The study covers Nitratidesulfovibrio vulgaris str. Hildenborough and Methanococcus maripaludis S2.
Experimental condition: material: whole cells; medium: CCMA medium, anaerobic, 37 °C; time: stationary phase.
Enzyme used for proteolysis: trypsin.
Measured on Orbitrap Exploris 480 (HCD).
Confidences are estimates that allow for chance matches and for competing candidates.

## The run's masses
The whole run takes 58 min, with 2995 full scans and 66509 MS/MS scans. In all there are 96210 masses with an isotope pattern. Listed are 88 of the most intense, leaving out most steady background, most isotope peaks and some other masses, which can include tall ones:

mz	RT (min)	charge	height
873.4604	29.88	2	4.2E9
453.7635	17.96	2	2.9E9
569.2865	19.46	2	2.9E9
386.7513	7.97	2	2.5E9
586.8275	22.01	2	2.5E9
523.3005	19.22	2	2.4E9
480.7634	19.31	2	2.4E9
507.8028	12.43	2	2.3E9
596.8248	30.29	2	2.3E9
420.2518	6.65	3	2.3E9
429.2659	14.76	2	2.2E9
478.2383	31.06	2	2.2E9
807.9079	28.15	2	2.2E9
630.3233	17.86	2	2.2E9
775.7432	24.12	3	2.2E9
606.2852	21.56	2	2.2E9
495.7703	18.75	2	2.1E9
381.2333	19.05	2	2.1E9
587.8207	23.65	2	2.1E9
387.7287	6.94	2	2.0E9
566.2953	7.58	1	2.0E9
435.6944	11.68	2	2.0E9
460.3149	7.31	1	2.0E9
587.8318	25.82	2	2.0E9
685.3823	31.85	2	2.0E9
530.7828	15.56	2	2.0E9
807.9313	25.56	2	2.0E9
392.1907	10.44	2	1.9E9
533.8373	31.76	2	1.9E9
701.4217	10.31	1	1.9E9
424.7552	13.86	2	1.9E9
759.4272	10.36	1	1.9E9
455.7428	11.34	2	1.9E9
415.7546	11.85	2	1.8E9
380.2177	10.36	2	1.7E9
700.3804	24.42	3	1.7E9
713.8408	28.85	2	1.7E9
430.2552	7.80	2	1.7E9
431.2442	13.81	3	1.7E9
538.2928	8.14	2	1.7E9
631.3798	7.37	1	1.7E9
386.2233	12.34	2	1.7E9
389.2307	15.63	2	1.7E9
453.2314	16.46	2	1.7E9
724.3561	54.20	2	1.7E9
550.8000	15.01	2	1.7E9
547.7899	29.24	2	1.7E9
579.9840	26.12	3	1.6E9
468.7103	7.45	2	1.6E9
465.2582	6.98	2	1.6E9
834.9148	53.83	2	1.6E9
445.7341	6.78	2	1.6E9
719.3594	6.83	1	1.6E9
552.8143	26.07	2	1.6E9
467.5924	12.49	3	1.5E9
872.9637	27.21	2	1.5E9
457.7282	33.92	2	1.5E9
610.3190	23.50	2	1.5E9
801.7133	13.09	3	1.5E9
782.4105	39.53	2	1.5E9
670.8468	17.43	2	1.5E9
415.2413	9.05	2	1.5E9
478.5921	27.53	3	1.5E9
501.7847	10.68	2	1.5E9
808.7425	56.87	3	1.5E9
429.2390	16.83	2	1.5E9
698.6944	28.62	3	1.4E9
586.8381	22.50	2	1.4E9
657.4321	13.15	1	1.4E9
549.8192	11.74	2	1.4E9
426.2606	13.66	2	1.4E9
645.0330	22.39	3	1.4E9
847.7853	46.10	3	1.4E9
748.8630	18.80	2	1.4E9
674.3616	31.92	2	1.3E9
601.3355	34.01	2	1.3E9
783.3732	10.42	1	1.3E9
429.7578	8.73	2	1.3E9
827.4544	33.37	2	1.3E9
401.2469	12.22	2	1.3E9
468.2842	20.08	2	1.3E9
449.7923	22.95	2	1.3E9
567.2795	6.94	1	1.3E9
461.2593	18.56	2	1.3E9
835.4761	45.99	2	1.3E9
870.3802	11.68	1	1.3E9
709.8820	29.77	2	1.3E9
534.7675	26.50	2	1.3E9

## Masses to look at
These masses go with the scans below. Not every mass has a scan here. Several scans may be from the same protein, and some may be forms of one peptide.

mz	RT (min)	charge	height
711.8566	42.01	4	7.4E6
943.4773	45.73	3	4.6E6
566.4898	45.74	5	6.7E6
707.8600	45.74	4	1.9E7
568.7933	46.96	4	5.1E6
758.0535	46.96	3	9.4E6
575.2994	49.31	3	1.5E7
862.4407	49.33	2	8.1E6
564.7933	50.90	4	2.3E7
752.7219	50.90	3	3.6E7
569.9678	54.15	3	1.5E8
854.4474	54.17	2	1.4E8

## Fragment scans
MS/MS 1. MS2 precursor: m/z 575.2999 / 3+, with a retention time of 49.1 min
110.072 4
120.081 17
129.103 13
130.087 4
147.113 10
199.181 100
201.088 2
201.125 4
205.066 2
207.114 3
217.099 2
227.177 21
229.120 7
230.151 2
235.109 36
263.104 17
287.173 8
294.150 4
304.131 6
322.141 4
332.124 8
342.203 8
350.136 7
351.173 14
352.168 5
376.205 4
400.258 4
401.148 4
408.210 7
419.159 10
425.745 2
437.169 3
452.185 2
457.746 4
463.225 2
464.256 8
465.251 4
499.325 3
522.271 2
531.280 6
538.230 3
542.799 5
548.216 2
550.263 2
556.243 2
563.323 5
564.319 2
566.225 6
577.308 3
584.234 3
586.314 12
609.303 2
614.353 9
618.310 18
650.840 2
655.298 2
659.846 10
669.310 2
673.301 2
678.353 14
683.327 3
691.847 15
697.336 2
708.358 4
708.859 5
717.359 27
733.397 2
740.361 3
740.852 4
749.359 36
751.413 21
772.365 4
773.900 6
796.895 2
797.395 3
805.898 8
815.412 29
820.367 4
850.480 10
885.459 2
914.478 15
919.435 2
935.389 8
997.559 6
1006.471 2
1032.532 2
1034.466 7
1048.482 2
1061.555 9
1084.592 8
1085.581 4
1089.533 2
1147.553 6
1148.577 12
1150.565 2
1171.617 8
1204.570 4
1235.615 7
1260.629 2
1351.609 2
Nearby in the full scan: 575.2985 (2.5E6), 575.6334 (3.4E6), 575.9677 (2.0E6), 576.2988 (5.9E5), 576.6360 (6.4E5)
Suggested sequence: IIDFSSFVHDVLGM(+15.99)K (secure)
From: Iron-sulfur cluster-binding protein (DVU_3033, Q726S3, Nitratidesulfovibrio vulgaris)
Fragment assignments:
110.072: immonium H
120.081: immonium F
129.103: y1-H2O
130.087: y1-NH3
147.113: y1
199.181: a2
201.125: int. ID-CO
205.066: int. GM(+15.99)
207.114: int. FS-CO
217.099: int. FS-H2O
227.177: b2
229.120: int. ID
230.151: y2-CH4SO
235.109: int. FS
263.104: int. DF
287.173: y3-CH4SO
294.150: y2
304.131: int. FSS-H2O
322.141: int. FSS
332.124: int. DFS-H2O
342.203: b3
350.136: int. DFS
351.173: y3
400.258: y4-CH4SO
408.210: y7^2
425.745: y8-CH4SO^2
437.169: int. DFSS
457.746: y8^2
464.256: y4
465.251: int. HDVL
499.325: y5-CH4SO
522.271: y9-H2O^2
531.280: y9^2
563.323: y5
586.314: y11-CH4SO^2
609.303: y11-H2O^2
614.353: y6-CH4SO
618.310: y11^2
659.846: y12-CH4SO^2
678.353: y6
683.327: y12-NH3^2
691.847: y12^2
717.359: y13-CH4SO^2
740.361: y13-H2O^2
740.852: y13-NH3^2
749.359: y13^2
751.413: y7-CH4SO
773.900: y14-CH4SO^2
796.895: y14-H2O^2
797.395: y7-H2O
805.898: y14^2
815.412: y7
850.480: y8-CH4SO
914.478: y8
1061.555: y9
1148.577: y10
1171.617: y11-CH4SO
1235.615: y11
1260.629: b11

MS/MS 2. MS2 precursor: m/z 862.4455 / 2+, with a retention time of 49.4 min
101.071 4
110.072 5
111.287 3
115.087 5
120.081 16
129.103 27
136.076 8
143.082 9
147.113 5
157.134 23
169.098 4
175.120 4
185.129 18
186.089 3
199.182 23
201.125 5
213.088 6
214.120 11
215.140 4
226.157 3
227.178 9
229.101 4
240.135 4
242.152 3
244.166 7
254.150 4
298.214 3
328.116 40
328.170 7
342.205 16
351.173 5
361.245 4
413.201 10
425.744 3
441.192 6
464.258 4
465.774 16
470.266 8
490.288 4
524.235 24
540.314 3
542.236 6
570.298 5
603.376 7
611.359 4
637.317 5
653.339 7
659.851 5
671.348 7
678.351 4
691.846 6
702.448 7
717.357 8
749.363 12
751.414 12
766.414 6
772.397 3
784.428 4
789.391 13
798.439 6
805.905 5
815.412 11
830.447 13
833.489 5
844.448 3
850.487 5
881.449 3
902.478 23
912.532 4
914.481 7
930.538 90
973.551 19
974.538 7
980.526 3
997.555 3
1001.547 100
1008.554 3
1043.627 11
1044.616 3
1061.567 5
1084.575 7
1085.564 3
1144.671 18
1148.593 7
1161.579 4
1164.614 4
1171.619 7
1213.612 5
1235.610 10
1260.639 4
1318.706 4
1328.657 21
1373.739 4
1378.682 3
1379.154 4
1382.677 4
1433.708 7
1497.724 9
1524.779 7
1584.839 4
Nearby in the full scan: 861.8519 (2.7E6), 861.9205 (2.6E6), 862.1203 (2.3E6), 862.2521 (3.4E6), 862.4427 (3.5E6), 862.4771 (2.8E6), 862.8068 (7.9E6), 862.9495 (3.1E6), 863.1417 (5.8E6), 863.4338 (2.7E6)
Same neutral mass as scan 1, at another charge and at about the same time. Shared peaks include that scan's y7, y8, y9, y10, y11, y12^2, y13^2 and y14^2.
Suggested sequence: IIDFSSFVHDVLGM(+15.99)K (secure)
From: Iron-sulfur cluster-binding protein (DVU_3033, Q726S3, Nitratidesulfovibrio vulgaris)
Fragment assignments:
110.072: immonium H
120.081: immonium F
129.103: y1-H2O
147.113: y1
199.182: a2
227.178: b2
342.205: b3
351.173: y3
464.258: y4
659.851: y12-CH4SO^2
678.351: y6
691.846: y12^2
749.363: y13^2
751.414: y7-CH4SO
789.391: b14^2
805.905: y14^2
815.412: y7
830.447: p-CH4SO^2
850.487: y8-CH4SO
914.481: y8
997.555: y9-CH4SO
1061.567: y9
1148.593: y10
1161.579: b10
1171.619: y11-CH4SO
1235.610: y11
1260.639: b11
1373.739: b12
1382.677: y12
1497.724: y13
Probably mixed in: AFIERGDLVPDDITIPMVLETLK/3 at m/z 862.47, with y3 361.245, y4 490.288, y5 603.376, y6 702.448, y7 833.489, b8 902.478, y8 930.538, b9 1001.547, y9 1043.627, y10 1144.671, b12 1328.657

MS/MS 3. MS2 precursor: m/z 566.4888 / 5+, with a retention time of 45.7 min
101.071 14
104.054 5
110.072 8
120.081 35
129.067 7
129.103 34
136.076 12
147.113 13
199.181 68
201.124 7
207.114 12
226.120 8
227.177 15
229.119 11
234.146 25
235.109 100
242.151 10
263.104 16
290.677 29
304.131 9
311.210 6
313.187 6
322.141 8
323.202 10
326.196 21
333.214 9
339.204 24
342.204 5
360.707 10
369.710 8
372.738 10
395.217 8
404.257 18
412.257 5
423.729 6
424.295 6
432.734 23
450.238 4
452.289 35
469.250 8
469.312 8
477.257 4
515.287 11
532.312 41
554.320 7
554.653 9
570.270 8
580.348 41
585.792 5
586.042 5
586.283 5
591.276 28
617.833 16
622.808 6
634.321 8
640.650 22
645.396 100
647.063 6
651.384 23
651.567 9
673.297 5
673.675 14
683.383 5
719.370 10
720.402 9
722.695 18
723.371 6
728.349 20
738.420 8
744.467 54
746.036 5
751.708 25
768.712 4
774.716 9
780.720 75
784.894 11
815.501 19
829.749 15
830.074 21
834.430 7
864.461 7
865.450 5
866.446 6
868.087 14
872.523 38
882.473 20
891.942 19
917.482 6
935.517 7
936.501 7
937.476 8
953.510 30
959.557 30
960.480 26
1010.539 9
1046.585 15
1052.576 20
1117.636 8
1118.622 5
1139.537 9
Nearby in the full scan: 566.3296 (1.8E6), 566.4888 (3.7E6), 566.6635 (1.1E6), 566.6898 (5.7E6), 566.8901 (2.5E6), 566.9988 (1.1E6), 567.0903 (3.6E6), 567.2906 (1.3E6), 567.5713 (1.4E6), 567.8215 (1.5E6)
Compared with scan 1, this peptide measures about 1104.53 Da heavier. Shared peaks include that scan's b2, b3 and y1. Moved by the same mass, divided by the ion's charge: scan 1's y7^2 to 960.480 (y18^2 here).
Suggested sequence: IIDFSSFVHDVLGMKSDAFKGGSNEK (secure)
From: Iron-sulfur cluster-binding protein (DVU_3033, Q726S3, Nitratidesulfovibrio vulgaris)
Fragment assignments:
104.054: immonium M
110.072: immonium H
120.081: immonium F
129.103: y1-H2O
147.113: y1
199.181: a2
227.177: b2
304.131: int. FSS-H2O
322.141: int. FSS
342.204: b3
570.270: y11^2
591.276: y6
634.321: y12^2
640.650: y18^3
673.675: y19^3
719.370: y7
722.695: y20^3
728.349: y14^2
751.708: y21^3
780.720: y22^3
784.894: y15^2
829.749: y23^3
834.430: y16^2
866.446: y8
868.087: y24^3
891.942: y17^2
937.476: y9
960.480: y18^2
1139.537: y11

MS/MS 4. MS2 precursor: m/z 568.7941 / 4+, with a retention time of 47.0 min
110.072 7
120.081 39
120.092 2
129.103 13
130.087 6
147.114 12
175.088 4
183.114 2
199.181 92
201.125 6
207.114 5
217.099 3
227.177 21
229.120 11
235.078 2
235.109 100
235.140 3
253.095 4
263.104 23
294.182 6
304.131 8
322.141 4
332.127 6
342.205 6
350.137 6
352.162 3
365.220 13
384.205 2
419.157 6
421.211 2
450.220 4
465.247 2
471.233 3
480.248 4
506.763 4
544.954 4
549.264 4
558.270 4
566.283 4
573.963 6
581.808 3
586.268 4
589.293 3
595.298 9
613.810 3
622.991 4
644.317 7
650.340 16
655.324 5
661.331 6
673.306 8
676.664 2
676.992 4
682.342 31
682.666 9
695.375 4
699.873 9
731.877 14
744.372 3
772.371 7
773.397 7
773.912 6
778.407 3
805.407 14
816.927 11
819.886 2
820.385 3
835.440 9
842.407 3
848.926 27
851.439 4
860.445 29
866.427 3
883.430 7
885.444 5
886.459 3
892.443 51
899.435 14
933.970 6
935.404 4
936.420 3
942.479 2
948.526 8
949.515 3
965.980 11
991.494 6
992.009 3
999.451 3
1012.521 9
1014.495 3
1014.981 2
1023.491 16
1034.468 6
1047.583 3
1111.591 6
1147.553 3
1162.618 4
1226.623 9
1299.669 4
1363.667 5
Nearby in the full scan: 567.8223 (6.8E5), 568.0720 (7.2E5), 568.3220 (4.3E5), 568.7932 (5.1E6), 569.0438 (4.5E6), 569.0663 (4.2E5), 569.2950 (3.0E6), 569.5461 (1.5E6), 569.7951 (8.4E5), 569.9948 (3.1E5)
Against scan 1, this peptide measures about 548.27 Da heavier. Recurring here: that scan's b2, b3 and y1. Shifted by that mass: that scan's y2 to 842.407 (y7 here), y3 to 899.435 (y8 here), y4 to 1012.521 (y9 here), y5 to 1111.591 (y10 here), y6 to 1226.623 (y11 here).
Suggested sequence: IIDFSSFVHDVLGM(+15.99)KSDAFK (secure)
From: Iron-sulfur cluster-binding protein (DVU_3033, Q726S3, Nitratidesulfovibrio vulgaris)
Fragment assignments:
110.072: immonium H
120.081: immonium F
129.103: y1-H2O
130.087: y1-NH3
147.114: y1
183.114: y3^2
199.181: a2
201.125: int. ID-CO
207.114: int. FS-CO
217.099: int. FS-H2O
227.177: b2
229.120: int. ID
235.109: int. FS
253.095: int. HD
263.104: int. DF
294.182: y2
304.131: int. FSS-H2O
322.141: int. FSS
332.127: int. DFS-H2O
342.205: b3
350.137: int. DFS
352.162: int. VHD
365.220: y3
384.205: int. FVH
421.211: int. SSFV
450.220: y8^2
465.247: int. HDVL
480.248: y4
506.763: y9^2
549.264: y5-H2O
566.283: y15^3
581.808: y11-CH4SO^2
595.298: y16^3
613.810: y11^2
644.317: y17^3
650.340: y12-CH4SO^2
682.342: y12^2
682.666: y18^3
695.375: y6
699.873: y13-CH4SO^2
731.877: y13^2
805.407: y14^2
816.927: y15-CH4SO^2
835.440: y8-CH4SO
842.407: y7
848.926: y15^2
860.445: y16-CH4SO^2
883.430: y16-H2O^2
892.443: y16^2
899.435: y8
948.526: y9-CH4SO
965.980: y17^2
991.494: y18-CH4SO^2
1012.521: y9
1014.495: y18-H2O^2
1014.981: y18-NH3^2
1023.491: y18^2
1047.583: y10-CH4SO
1111.591: y10
1162.618: y11-CH4SO
1226.623: y11
1299.669: y12-CH4SO
1363.667: y12

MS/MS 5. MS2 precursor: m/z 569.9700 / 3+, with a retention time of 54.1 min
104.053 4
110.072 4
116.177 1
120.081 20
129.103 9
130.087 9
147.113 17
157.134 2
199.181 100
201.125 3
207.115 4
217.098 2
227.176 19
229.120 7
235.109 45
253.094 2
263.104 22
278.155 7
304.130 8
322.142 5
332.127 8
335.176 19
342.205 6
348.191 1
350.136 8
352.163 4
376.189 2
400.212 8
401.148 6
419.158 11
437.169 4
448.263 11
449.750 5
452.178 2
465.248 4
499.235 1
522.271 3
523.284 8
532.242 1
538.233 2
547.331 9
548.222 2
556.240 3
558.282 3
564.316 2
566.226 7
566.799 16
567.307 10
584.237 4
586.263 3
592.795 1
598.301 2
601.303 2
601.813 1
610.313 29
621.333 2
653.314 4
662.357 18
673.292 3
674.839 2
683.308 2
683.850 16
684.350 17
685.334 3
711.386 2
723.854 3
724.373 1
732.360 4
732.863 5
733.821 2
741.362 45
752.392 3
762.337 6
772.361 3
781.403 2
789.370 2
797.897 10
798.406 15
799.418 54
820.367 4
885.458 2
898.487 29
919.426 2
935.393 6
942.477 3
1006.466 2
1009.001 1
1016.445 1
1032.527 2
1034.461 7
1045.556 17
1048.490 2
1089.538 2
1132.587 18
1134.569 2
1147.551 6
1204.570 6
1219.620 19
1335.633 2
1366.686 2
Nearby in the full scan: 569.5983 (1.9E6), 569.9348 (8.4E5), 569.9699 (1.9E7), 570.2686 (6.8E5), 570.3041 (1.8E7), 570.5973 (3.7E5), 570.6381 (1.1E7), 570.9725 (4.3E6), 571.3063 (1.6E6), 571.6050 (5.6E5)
Compared with scan 2, the neutral mass is about 15.99 Da lighter. The peaks in common include that scan's b2, b3 and y1. Shifted by that mass: scan 2's y3 to 335.176, y4 to 448.263, y6 to 662.357, y7 to 799.418, y8 to 898.487.
Suggested sequence: IIDFSSFVHDVLGMK (secure)
From: Iron-sulfur cluster-binding protein (DVU_3033, Q726S3, Nitratidesulfovibrio vulgaris)
Fragment assignments:
104.053: immonium M
110.072: immonium H
120.081: immonium F
129.103: y1-H2O
130.087: y1-NH3
147.113: y1
199.181: a2
201.125: int. ID-CO
207.115: int. FS-CO
217.098: int. FS-H2O
227.176: b2
229.120: int. ID
235.109: int. FS
253.094: int. HD
263.104: int. DF
278.155: y2
304.130: int. FSS-H2O
322.142: int. FSS
332.127: int. DFS-H2O
335.176: y3
342.205: b3
350.136: int. DFS
352.163: int. VHD
376.189: int. IDF
400.212: y7^2
437.169: int. DFSS
448.263: y4
449.750: y8^2
465.248: int. HDVL
499.235: int. FVHD
523.284: y9^2
547.331: y5
558.282: y10-NH3^2
566.799: y10^2
601.303: y11-H2O^2
610.313: y11^2
662.357: y6
674.839: y12-H2O^2
683.850: y12^2
684.350: y12^2 iso1
732.360: y13-H2O^2
732.863: y13-H2O^2 iso1
741.362: y13^2
797.897: y14^2
799.418: y7
898.487: y8
1045.556: y9
1132.587: y10
1219.620: y11
1366.686: y12

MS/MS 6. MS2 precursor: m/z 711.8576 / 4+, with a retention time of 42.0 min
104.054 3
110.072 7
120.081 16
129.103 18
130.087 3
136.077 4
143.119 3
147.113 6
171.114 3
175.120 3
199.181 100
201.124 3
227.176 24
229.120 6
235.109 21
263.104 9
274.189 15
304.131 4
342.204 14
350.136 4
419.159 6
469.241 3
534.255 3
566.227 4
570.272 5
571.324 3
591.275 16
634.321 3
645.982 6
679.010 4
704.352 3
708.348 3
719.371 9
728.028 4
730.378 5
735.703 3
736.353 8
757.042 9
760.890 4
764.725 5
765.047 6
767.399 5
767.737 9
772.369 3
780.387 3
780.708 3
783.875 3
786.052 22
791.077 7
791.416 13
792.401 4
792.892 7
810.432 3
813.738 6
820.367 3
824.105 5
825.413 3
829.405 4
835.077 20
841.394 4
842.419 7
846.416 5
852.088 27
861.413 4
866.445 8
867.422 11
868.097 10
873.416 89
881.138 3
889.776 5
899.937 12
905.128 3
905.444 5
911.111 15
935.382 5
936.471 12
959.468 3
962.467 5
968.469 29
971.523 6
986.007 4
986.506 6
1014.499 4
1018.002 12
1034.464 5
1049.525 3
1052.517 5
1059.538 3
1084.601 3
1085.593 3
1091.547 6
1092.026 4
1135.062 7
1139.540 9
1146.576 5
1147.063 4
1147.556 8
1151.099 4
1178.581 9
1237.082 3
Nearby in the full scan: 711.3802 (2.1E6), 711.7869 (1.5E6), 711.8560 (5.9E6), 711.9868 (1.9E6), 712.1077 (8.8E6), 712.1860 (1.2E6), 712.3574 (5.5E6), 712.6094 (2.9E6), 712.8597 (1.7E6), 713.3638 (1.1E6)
Relative to scan 3, this peptide measures about 15.99 Da heavier. The peaks in common include scan 3's b3, y1, y6, y7, y8, y11, y11^2 and y12^2. Moved by the same mass, divided by the ion's charge: that scan's y14^2 to 736.353, y15^2 to 792.892, y16^2 to 842.419, y17^2 to 899.937, y18^2 to 968.469.
Suggested sequence: IIDFSSFVHDVLGM(+15.99)KSDAFKGGSNEK (secure)
From: Iron-sulfur cluster-binding protein (DVU_3033, Q726S3, Nitratidesulfovibrio vulgaris)
Fragment assignments:
104.054: immonium M
110.072: immonium H
120.081: immonium F
129.103: y1-H2O
130.087: y1-NH3
143.119: int. LG-CO
147.113: y1
171.114: int. LG
199.181: a2
201.124: int. ID-CO
227.176: b2
229.120: int. ID
235.109: int. FS
263.104: int. DF
342.204: b3
350.136: int. DFS
469.241: y9^2
534.255: y5
570.272: y11^2
591.275: y6
634.321: y12^2
645.982: y18^3
679.010: y19^3
704.352: y14-CH4SO^2
719.371: y7
728.028: y20^3
736.353: y14^2
757.042: y21^3
760.890: y15-CH4SO^2
780.387: b14-H2O^2
786.052: y22^3
792.401: b7-H2O
792.892: y15^2
810.432: y16-CH4SO^2
835.077: y23^3
842.419: y16^2
866.445: y8
873.416: y24^3
899.937: y17^2
911.111: y25^3
936.471: y18-CH4SO^2
959.468: y18-H2O^2
968.469: y18^2
986.007: y19-CH4SO^2
986.506: y19-CH4SO^2 iso1
1018.002: y19^2
1052.517: y10
1059.538: y20-CH4SO^2
1091.547: y20^2
1135.062: y21^2
1139.540: y11
1146.576: y22-CH4SO^2
1147.063: b21-H2O^2
1147.556: b21-NH3^2
1178.581: y22^2

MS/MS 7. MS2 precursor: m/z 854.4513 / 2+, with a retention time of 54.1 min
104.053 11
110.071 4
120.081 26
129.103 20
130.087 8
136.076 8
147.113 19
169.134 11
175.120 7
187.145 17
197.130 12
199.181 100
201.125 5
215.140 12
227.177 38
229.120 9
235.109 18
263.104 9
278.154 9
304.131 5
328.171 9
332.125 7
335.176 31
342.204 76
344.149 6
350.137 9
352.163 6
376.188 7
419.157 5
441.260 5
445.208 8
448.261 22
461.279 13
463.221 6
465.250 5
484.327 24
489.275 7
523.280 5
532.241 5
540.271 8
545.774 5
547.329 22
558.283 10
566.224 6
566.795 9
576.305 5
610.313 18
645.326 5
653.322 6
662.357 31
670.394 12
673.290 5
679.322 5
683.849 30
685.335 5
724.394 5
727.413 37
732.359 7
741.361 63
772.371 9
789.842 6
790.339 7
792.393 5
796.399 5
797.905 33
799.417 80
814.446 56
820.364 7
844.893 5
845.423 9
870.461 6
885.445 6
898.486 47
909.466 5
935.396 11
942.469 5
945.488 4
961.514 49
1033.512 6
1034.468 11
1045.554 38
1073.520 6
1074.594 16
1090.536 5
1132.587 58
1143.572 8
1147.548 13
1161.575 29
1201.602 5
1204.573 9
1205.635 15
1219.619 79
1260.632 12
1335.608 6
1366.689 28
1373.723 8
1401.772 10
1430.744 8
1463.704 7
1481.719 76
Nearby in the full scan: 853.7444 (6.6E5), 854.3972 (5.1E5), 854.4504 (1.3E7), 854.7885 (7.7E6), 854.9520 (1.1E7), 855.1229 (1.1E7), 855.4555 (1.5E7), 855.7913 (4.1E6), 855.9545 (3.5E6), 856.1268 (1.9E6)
Same neutral mass as scan 5, at another charge and at about the same time. The peaks in common include scan 5's y10, y10^2, y11, y11^2, y12, y12^2, y13^2 and y14^2.
Suggested sequence: IIDFSSFVHDVLGMK (secure)
From: Iron-sulfur cluster-binding protein (DVU_3033, Q726S3, Nitratidesulfovibrio vulgaris)
Fragment assignments:
104.053: immonium M
110.071: immonium H
120.081: immonium F
129.103: y1-H2O
130.087: y1-NH3
147.113: y1
199.181: a2
201.125: int. ID-CO
227.177: b2
229.120: int. ID
235.109: int. FS
263.104: int. DF
278.154: y2
332.125: int. DFS-H2O
335.176: y3
342.204: b3
350.137: int. DFS
352.163: int. VHD
376.188: int. IDF
448.261: y4
461.279: a4
463.221: int. IDFS
465.250: int. HDVL
489.275: b4
523.280: y9^2
547.329: y5
566.795: y10^2
576.305: b5
610.313: y11^2
645.326: b6-H2O
662.357: y6
683.849: y12^2
732.359: y13-H2O^2
741.361: y13^2
792.393: b7-H2O
797.905: y14^2
799.417: y7
898.486: y8
1045.554: y9
1132.587: y10
1201.602: y11-H2O
1219.619: y11
1260.632: b11
1366.689: y12
1373.723: b12
1430.744: b13
1463.704: y13-H2O
1481.719: y13

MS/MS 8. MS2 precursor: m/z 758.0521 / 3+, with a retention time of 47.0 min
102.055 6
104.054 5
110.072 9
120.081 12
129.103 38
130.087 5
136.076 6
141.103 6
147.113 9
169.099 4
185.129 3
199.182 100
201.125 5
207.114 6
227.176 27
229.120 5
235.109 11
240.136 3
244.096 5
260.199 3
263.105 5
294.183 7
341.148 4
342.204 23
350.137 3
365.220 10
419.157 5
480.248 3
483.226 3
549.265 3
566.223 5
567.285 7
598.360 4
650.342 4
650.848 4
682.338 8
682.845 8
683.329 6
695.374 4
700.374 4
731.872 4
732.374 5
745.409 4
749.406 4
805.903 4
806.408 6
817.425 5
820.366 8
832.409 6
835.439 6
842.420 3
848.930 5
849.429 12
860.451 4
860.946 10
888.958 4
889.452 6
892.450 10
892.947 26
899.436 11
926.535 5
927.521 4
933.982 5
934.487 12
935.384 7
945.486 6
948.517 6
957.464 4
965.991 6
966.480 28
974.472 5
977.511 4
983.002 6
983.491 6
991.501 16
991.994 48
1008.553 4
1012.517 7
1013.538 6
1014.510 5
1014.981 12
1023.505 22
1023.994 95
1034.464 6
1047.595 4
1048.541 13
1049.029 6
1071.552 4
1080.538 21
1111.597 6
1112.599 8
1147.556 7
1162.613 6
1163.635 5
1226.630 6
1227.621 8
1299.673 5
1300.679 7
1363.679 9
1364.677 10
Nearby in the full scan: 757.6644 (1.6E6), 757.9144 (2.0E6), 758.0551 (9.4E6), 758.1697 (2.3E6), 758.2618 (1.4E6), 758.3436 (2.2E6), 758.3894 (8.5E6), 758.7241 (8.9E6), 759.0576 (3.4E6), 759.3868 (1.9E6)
The same neutral mass as scan 4, at another charge and at about the same time. Shared peaks include scan 4's y11, y12, y12^2, y13^2, y15^2, y16^2, y17^2 and y18^2.
Suggested sequence: IIDFSSFVHDVLGM(+15.99)KSDAFK (secure)
From: Iron-sulfur cluster-binding protein (DVU_3033, Q726S3, Nitratidesulfovibrio vulgaris)
Fragment assignments:
104.054: immonium M
110.072: immonium H
120.081: immonium F
129.103: y1-H2O
130.087: y1-NH3
147.113: y1
199.182: a2
227.176: b2
294.183: y2
342.204: b3
350.137: int. DFS
365.220: y3
480.248: y4
549.265: y5-H2O
567.285: y5
650.342: y12-CH4SO^2
650.848: y12-CH4SO^2 iso1
682.338: y12^2
682.845: y12^2 iso1
695.374: y6
731.872: y13^2
732.374: y13^2 iso1
835.439: y8-CH4SO
842.420: y7
848.930: y15^2
860.451: y16-CH4SO^2
892.450: y16^2
899.436: y8
933.982: y17-CH4SO^2
948.517: y9-CH4SO
957.464: y17-NH3^2
965.991: y17^2
1012.517: y9
1014.981: y18-NH3^2
1023.505: y18^2
1047.595: y10-CH4SO
1111.597: y10
1162.613: y11-CH4SO
1226.630: y11
1299.673: y12-CH4SO
1300.679: y12-CH4SO iso1
1363.679: y12
1364.677: y12 iso1

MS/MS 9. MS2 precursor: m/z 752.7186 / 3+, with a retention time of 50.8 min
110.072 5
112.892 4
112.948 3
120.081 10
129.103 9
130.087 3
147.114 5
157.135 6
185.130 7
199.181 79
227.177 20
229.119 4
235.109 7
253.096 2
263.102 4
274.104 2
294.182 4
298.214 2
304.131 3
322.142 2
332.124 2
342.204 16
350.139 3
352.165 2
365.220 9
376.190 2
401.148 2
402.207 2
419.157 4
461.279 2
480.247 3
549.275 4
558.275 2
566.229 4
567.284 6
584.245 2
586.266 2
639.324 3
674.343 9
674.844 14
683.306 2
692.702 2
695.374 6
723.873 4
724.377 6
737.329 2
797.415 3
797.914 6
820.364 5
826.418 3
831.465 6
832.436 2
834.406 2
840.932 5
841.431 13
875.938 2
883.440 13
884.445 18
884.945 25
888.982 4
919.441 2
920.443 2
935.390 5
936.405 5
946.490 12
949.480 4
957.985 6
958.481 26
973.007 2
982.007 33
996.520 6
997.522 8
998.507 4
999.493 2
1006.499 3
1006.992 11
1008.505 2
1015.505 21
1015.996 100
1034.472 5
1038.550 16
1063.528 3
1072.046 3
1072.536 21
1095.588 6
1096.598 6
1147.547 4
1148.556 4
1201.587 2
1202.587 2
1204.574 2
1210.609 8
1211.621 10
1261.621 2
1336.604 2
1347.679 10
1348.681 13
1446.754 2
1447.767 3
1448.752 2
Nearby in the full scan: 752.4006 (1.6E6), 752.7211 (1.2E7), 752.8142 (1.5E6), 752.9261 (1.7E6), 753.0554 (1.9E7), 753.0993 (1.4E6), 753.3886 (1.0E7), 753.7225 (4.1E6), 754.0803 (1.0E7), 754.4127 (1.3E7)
Relative to scan 8, the neutral mass is about 16.00 Da lighter. The peaks in common include scan 8's b2, b3, y1, y2, y3, y4, y5 and y6. Shifted by that mass: scan 8's y7 to 826.418, y8 to 883.440, y9 to 996.520, y10 to 1095.588, y11 to 1210.609.
Suggested sequence: IIDFSSFVHDVLGMKSDAFK (secure)
From: Iron-sulfur cluster-binding protein (DVU_3033, Q726S3, Nitratidesulfovibrio vulgaris)
Fragment assignments:
110.072: immonium H
120.081: immonium F
129.103: y1-H2O
130.087: y1-NH3
147.114: y1
199.181: a2
227.177: b2
274.104: int. SDA
294.182: y2
304.131: int. FSS-H2O
322.142: int. FSS
332.124: int. DFS-H2O
342.204: b3
350.139: int. DFS
352.165: int. VHD
365.220: y3
376.190: int. IDF
480.247: y4
549.275: y5-H2O
567.284: y5
674.343: y12^2
674.844: y12^2 iso1
695.374: y6
723.873: y13^2
724.377: y13^2 iso1
797.415: y14^2
797.914: y14^2 iso1
826.418: y7
840.932: y15^2
875.938: y16-NH3^2
883.440: y8
884.445: y16^2
884.945: y16^2 iso1
949.480: y17-NH3^2
957.985: y17^2
996.520: y9
997.522: y9 iso1
1006.499: y18-H2O^2
1006.992: y18-NH3^2
1015.505: y18^2
1063.528: y19-NH3^2
1072.046: y19^2
1095.588: y10
1096.598: y10 iso1
1210.609: y11
1211.621: y11 iso1
1347.679: y12
1348.681: y12 iso1
1446.754: y13
1447.767: y13 iso1

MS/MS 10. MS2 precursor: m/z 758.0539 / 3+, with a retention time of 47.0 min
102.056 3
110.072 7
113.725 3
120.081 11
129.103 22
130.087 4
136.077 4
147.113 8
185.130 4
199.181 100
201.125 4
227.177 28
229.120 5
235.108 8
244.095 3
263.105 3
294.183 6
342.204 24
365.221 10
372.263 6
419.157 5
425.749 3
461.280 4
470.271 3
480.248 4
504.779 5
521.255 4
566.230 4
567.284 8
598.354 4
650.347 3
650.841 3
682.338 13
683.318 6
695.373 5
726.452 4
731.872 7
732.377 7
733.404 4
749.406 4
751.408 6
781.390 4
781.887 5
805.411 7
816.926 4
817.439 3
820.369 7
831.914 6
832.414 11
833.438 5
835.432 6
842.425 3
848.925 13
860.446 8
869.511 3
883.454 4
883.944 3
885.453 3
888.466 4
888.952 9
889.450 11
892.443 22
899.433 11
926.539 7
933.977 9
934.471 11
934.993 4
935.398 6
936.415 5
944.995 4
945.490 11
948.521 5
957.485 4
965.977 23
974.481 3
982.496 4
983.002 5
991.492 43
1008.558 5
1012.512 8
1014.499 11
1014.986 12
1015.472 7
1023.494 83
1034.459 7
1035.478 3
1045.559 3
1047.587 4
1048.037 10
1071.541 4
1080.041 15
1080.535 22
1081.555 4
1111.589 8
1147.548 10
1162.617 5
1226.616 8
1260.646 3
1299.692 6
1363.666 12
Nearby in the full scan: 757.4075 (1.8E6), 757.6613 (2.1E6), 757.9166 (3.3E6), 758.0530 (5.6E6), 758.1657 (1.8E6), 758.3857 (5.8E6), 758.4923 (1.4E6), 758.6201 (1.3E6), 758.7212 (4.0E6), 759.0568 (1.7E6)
Same precursor as scan 8 and at about the same time. Recurring here: scan 8's y11, y12, y12^2, y13^2, y15^2, y16^2, y17^2 and y18^2.
Suggested sequence: IIDFSSFVHDVLGM(+15.99)KSDAFK (secure)
From: Iron-sulfur cluster-binding protein (DVU_3033, Q726S3, Nitratidesulfovibrio vulgaris)
Fragment assignments:
110.072: immonium H
120.081: immonium F
129.103: y1-H2O
130.087: y1-NH3
147.113: y1
199.181: a2
201.125: int. ID-CO
227.177: b2
229.120: int. ID
235.108: int. FS
263.105: int. DF
294.183: y2
342.204: b3
365.221: y3
480.248: y4
567.284: y5
682.338: y12^2
695.373: y6
731.872: y13^2
732.377: y13^2 iso1
805.411: y14^2
816.926: y15-CH4SO^2
835.432: y8-CH4SO
848.925: y15^2
860.446: y16-CH4SO^2
892.443: y16^2
899.433: y8
933.977: y17-CH4SO^2
934.471: y17-CH4SO^2 iso1
948.521: y9-CH4SO
965.977: y17^2
991.492: y18-CH4SO^2
1012.512: y9
1014.986: y18-NH3^2
1023.494: y18^2
1047.587: y10-CH4SO
1048.037: y19-CH4SO^2
1080.041: y19^2
1080.535: y19^2 iso1
1111.589: y10
1162.617: y11-CH4SO
1226.616: y11
1260.646: b11
1363.666: y12

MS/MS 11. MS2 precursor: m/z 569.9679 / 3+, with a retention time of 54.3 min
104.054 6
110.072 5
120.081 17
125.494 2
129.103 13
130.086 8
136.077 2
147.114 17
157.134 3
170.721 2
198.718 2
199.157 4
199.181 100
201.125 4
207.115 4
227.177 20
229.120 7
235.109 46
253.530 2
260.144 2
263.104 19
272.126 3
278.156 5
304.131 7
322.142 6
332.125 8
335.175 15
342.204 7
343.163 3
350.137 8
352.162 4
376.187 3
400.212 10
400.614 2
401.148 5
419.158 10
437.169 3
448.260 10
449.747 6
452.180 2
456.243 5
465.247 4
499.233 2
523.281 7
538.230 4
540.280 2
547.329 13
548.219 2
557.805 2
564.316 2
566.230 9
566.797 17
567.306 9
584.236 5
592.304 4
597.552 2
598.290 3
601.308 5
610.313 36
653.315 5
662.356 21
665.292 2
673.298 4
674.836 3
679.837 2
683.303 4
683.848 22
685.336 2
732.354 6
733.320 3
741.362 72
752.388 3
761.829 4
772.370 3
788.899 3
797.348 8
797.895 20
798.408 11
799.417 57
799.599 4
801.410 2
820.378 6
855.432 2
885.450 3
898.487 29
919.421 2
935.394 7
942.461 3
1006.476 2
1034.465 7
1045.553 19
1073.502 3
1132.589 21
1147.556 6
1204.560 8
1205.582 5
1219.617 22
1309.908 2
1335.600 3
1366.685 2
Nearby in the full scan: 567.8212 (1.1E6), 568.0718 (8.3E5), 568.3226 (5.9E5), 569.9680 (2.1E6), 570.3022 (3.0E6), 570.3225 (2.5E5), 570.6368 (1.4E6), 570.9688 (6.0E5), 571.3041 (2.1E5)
Same neutral mass as scan 7, at another charge and at about the same time. The peaks in common include scan 7's y9^2, y10, y10^2, y11, y11^2, y12, y12^2 and y13^2.
Suggested sequence: IIDFSSFVHDVLGMK (secure)
From: Iron-sulfur cluster-binding protein (DVU_3033, Q726S3, Nitratidesulfovibrio vulgaris)
Fragment assignments:
104.054: immonium M
110.072: immonium H
120.081: immonium F
129.103: y1-H2O
130.086: y1-NH3
147.114: y1
199.181: a2
201.125: int. ID-CO
207.115: int. FS-CO
227.177: b2
229.120: int. ID
235.109: int. FS
260.144: y2-H2O
263.104: int. DF
278.156: y2
304.131: int. FSS-H2O
322.142: int. FSS
332.125: int. DFS-H2O
335.175: y3
342.204: b3
350.137: int. DFS
352.162: int. VHD
376.187: int. IDF
400.212: y7^2
437.169: int. DFSS
448.260: y4
449.747: y8^2
465.247: int. HDVL
499.233: int. FVHD
523.281: y9^2
547.329: y5
566.797: y10^2
601.308: y11-H2O^2
610.313: y11^2
662.356: y6
674.836: y12-H2O^2
683.848: y12^2
732.354: y13-H2O^2
741.362: y13^2
788.899: y14-H2O^2
799.417: y7
898.487: y8
1045.553: y9
1132.589: y10
1219.617: y11
1366.685: y12

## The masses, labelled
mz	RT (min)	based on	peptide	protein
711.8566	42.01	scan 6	IIDFSSFVHDVLGM(+15.99)KSDAFKGGSNEK	Iron-sulfur cluster-binding protein (Q726S3)
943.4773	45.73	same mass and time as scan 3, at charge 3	IIDFSSFVHDVLGMKSDAFKGGSNEK	Iron-sulfur cluster-binding protein (Q726S3)
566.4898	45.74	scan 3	IIDFSSFVHDVLGMKSDAFKGGSNEK	Iron-sulfur cluster-binding protein (Q726S3)
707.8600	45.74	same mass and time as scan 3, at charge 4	IIDFSSFVHDVLGMKSDAFKGGSNEK	Iron-sulfur cluster-binding protein (Q726S3)
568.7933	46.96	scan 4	IIDFSSFVHDVLGM(+15.99)KSDAFK	Iron-sulfur cluster-binding protein (Q726S3)
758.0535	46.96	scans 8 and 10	IIDFSSFVHDVLGM(+15.99)KSDAFK	Iron-sulfur cluster-binding protein (Q726S3)
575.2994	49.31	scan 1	IIDFSSFVHDVLGM(+15.99)K	Iron-sulfur cluster-binding protein (Q726S3)
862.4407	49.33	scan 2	IIDFSSFVHDVLGM(+15.99)K	Iron-sulfur cluster-binding protein (Q726S3)
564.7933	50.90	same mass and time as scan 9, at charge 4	IIDFSSFVHDVLGMKSDAFK	Iron-sulfur cluster-binding protein (Q726S3)
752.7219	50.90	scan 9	IIDFSSFVHDVLGMKSDAFK	Iron-sulfur cluster-binding protein (Q726S3)
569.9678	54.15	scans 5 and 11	IIDFSSFVHDVLGMK	Iron-sulfur cluster-binding protein (Q726S3)
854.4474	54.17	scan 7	IIDFSSFVHDVLGMK	Iron-sulfur cluster-binding protein (Q726S3)

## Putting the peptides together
- Scans 1, 2, 3, 4, 5, 6, 7, 8, 9, 10 and 11: 3 peptides of Iron-sulfur cluster-binding protein (DVU_3033, Q726S3, Nitratidesulfovibrio vulgaris). These scans cover residues 583-608 of its 717 residues.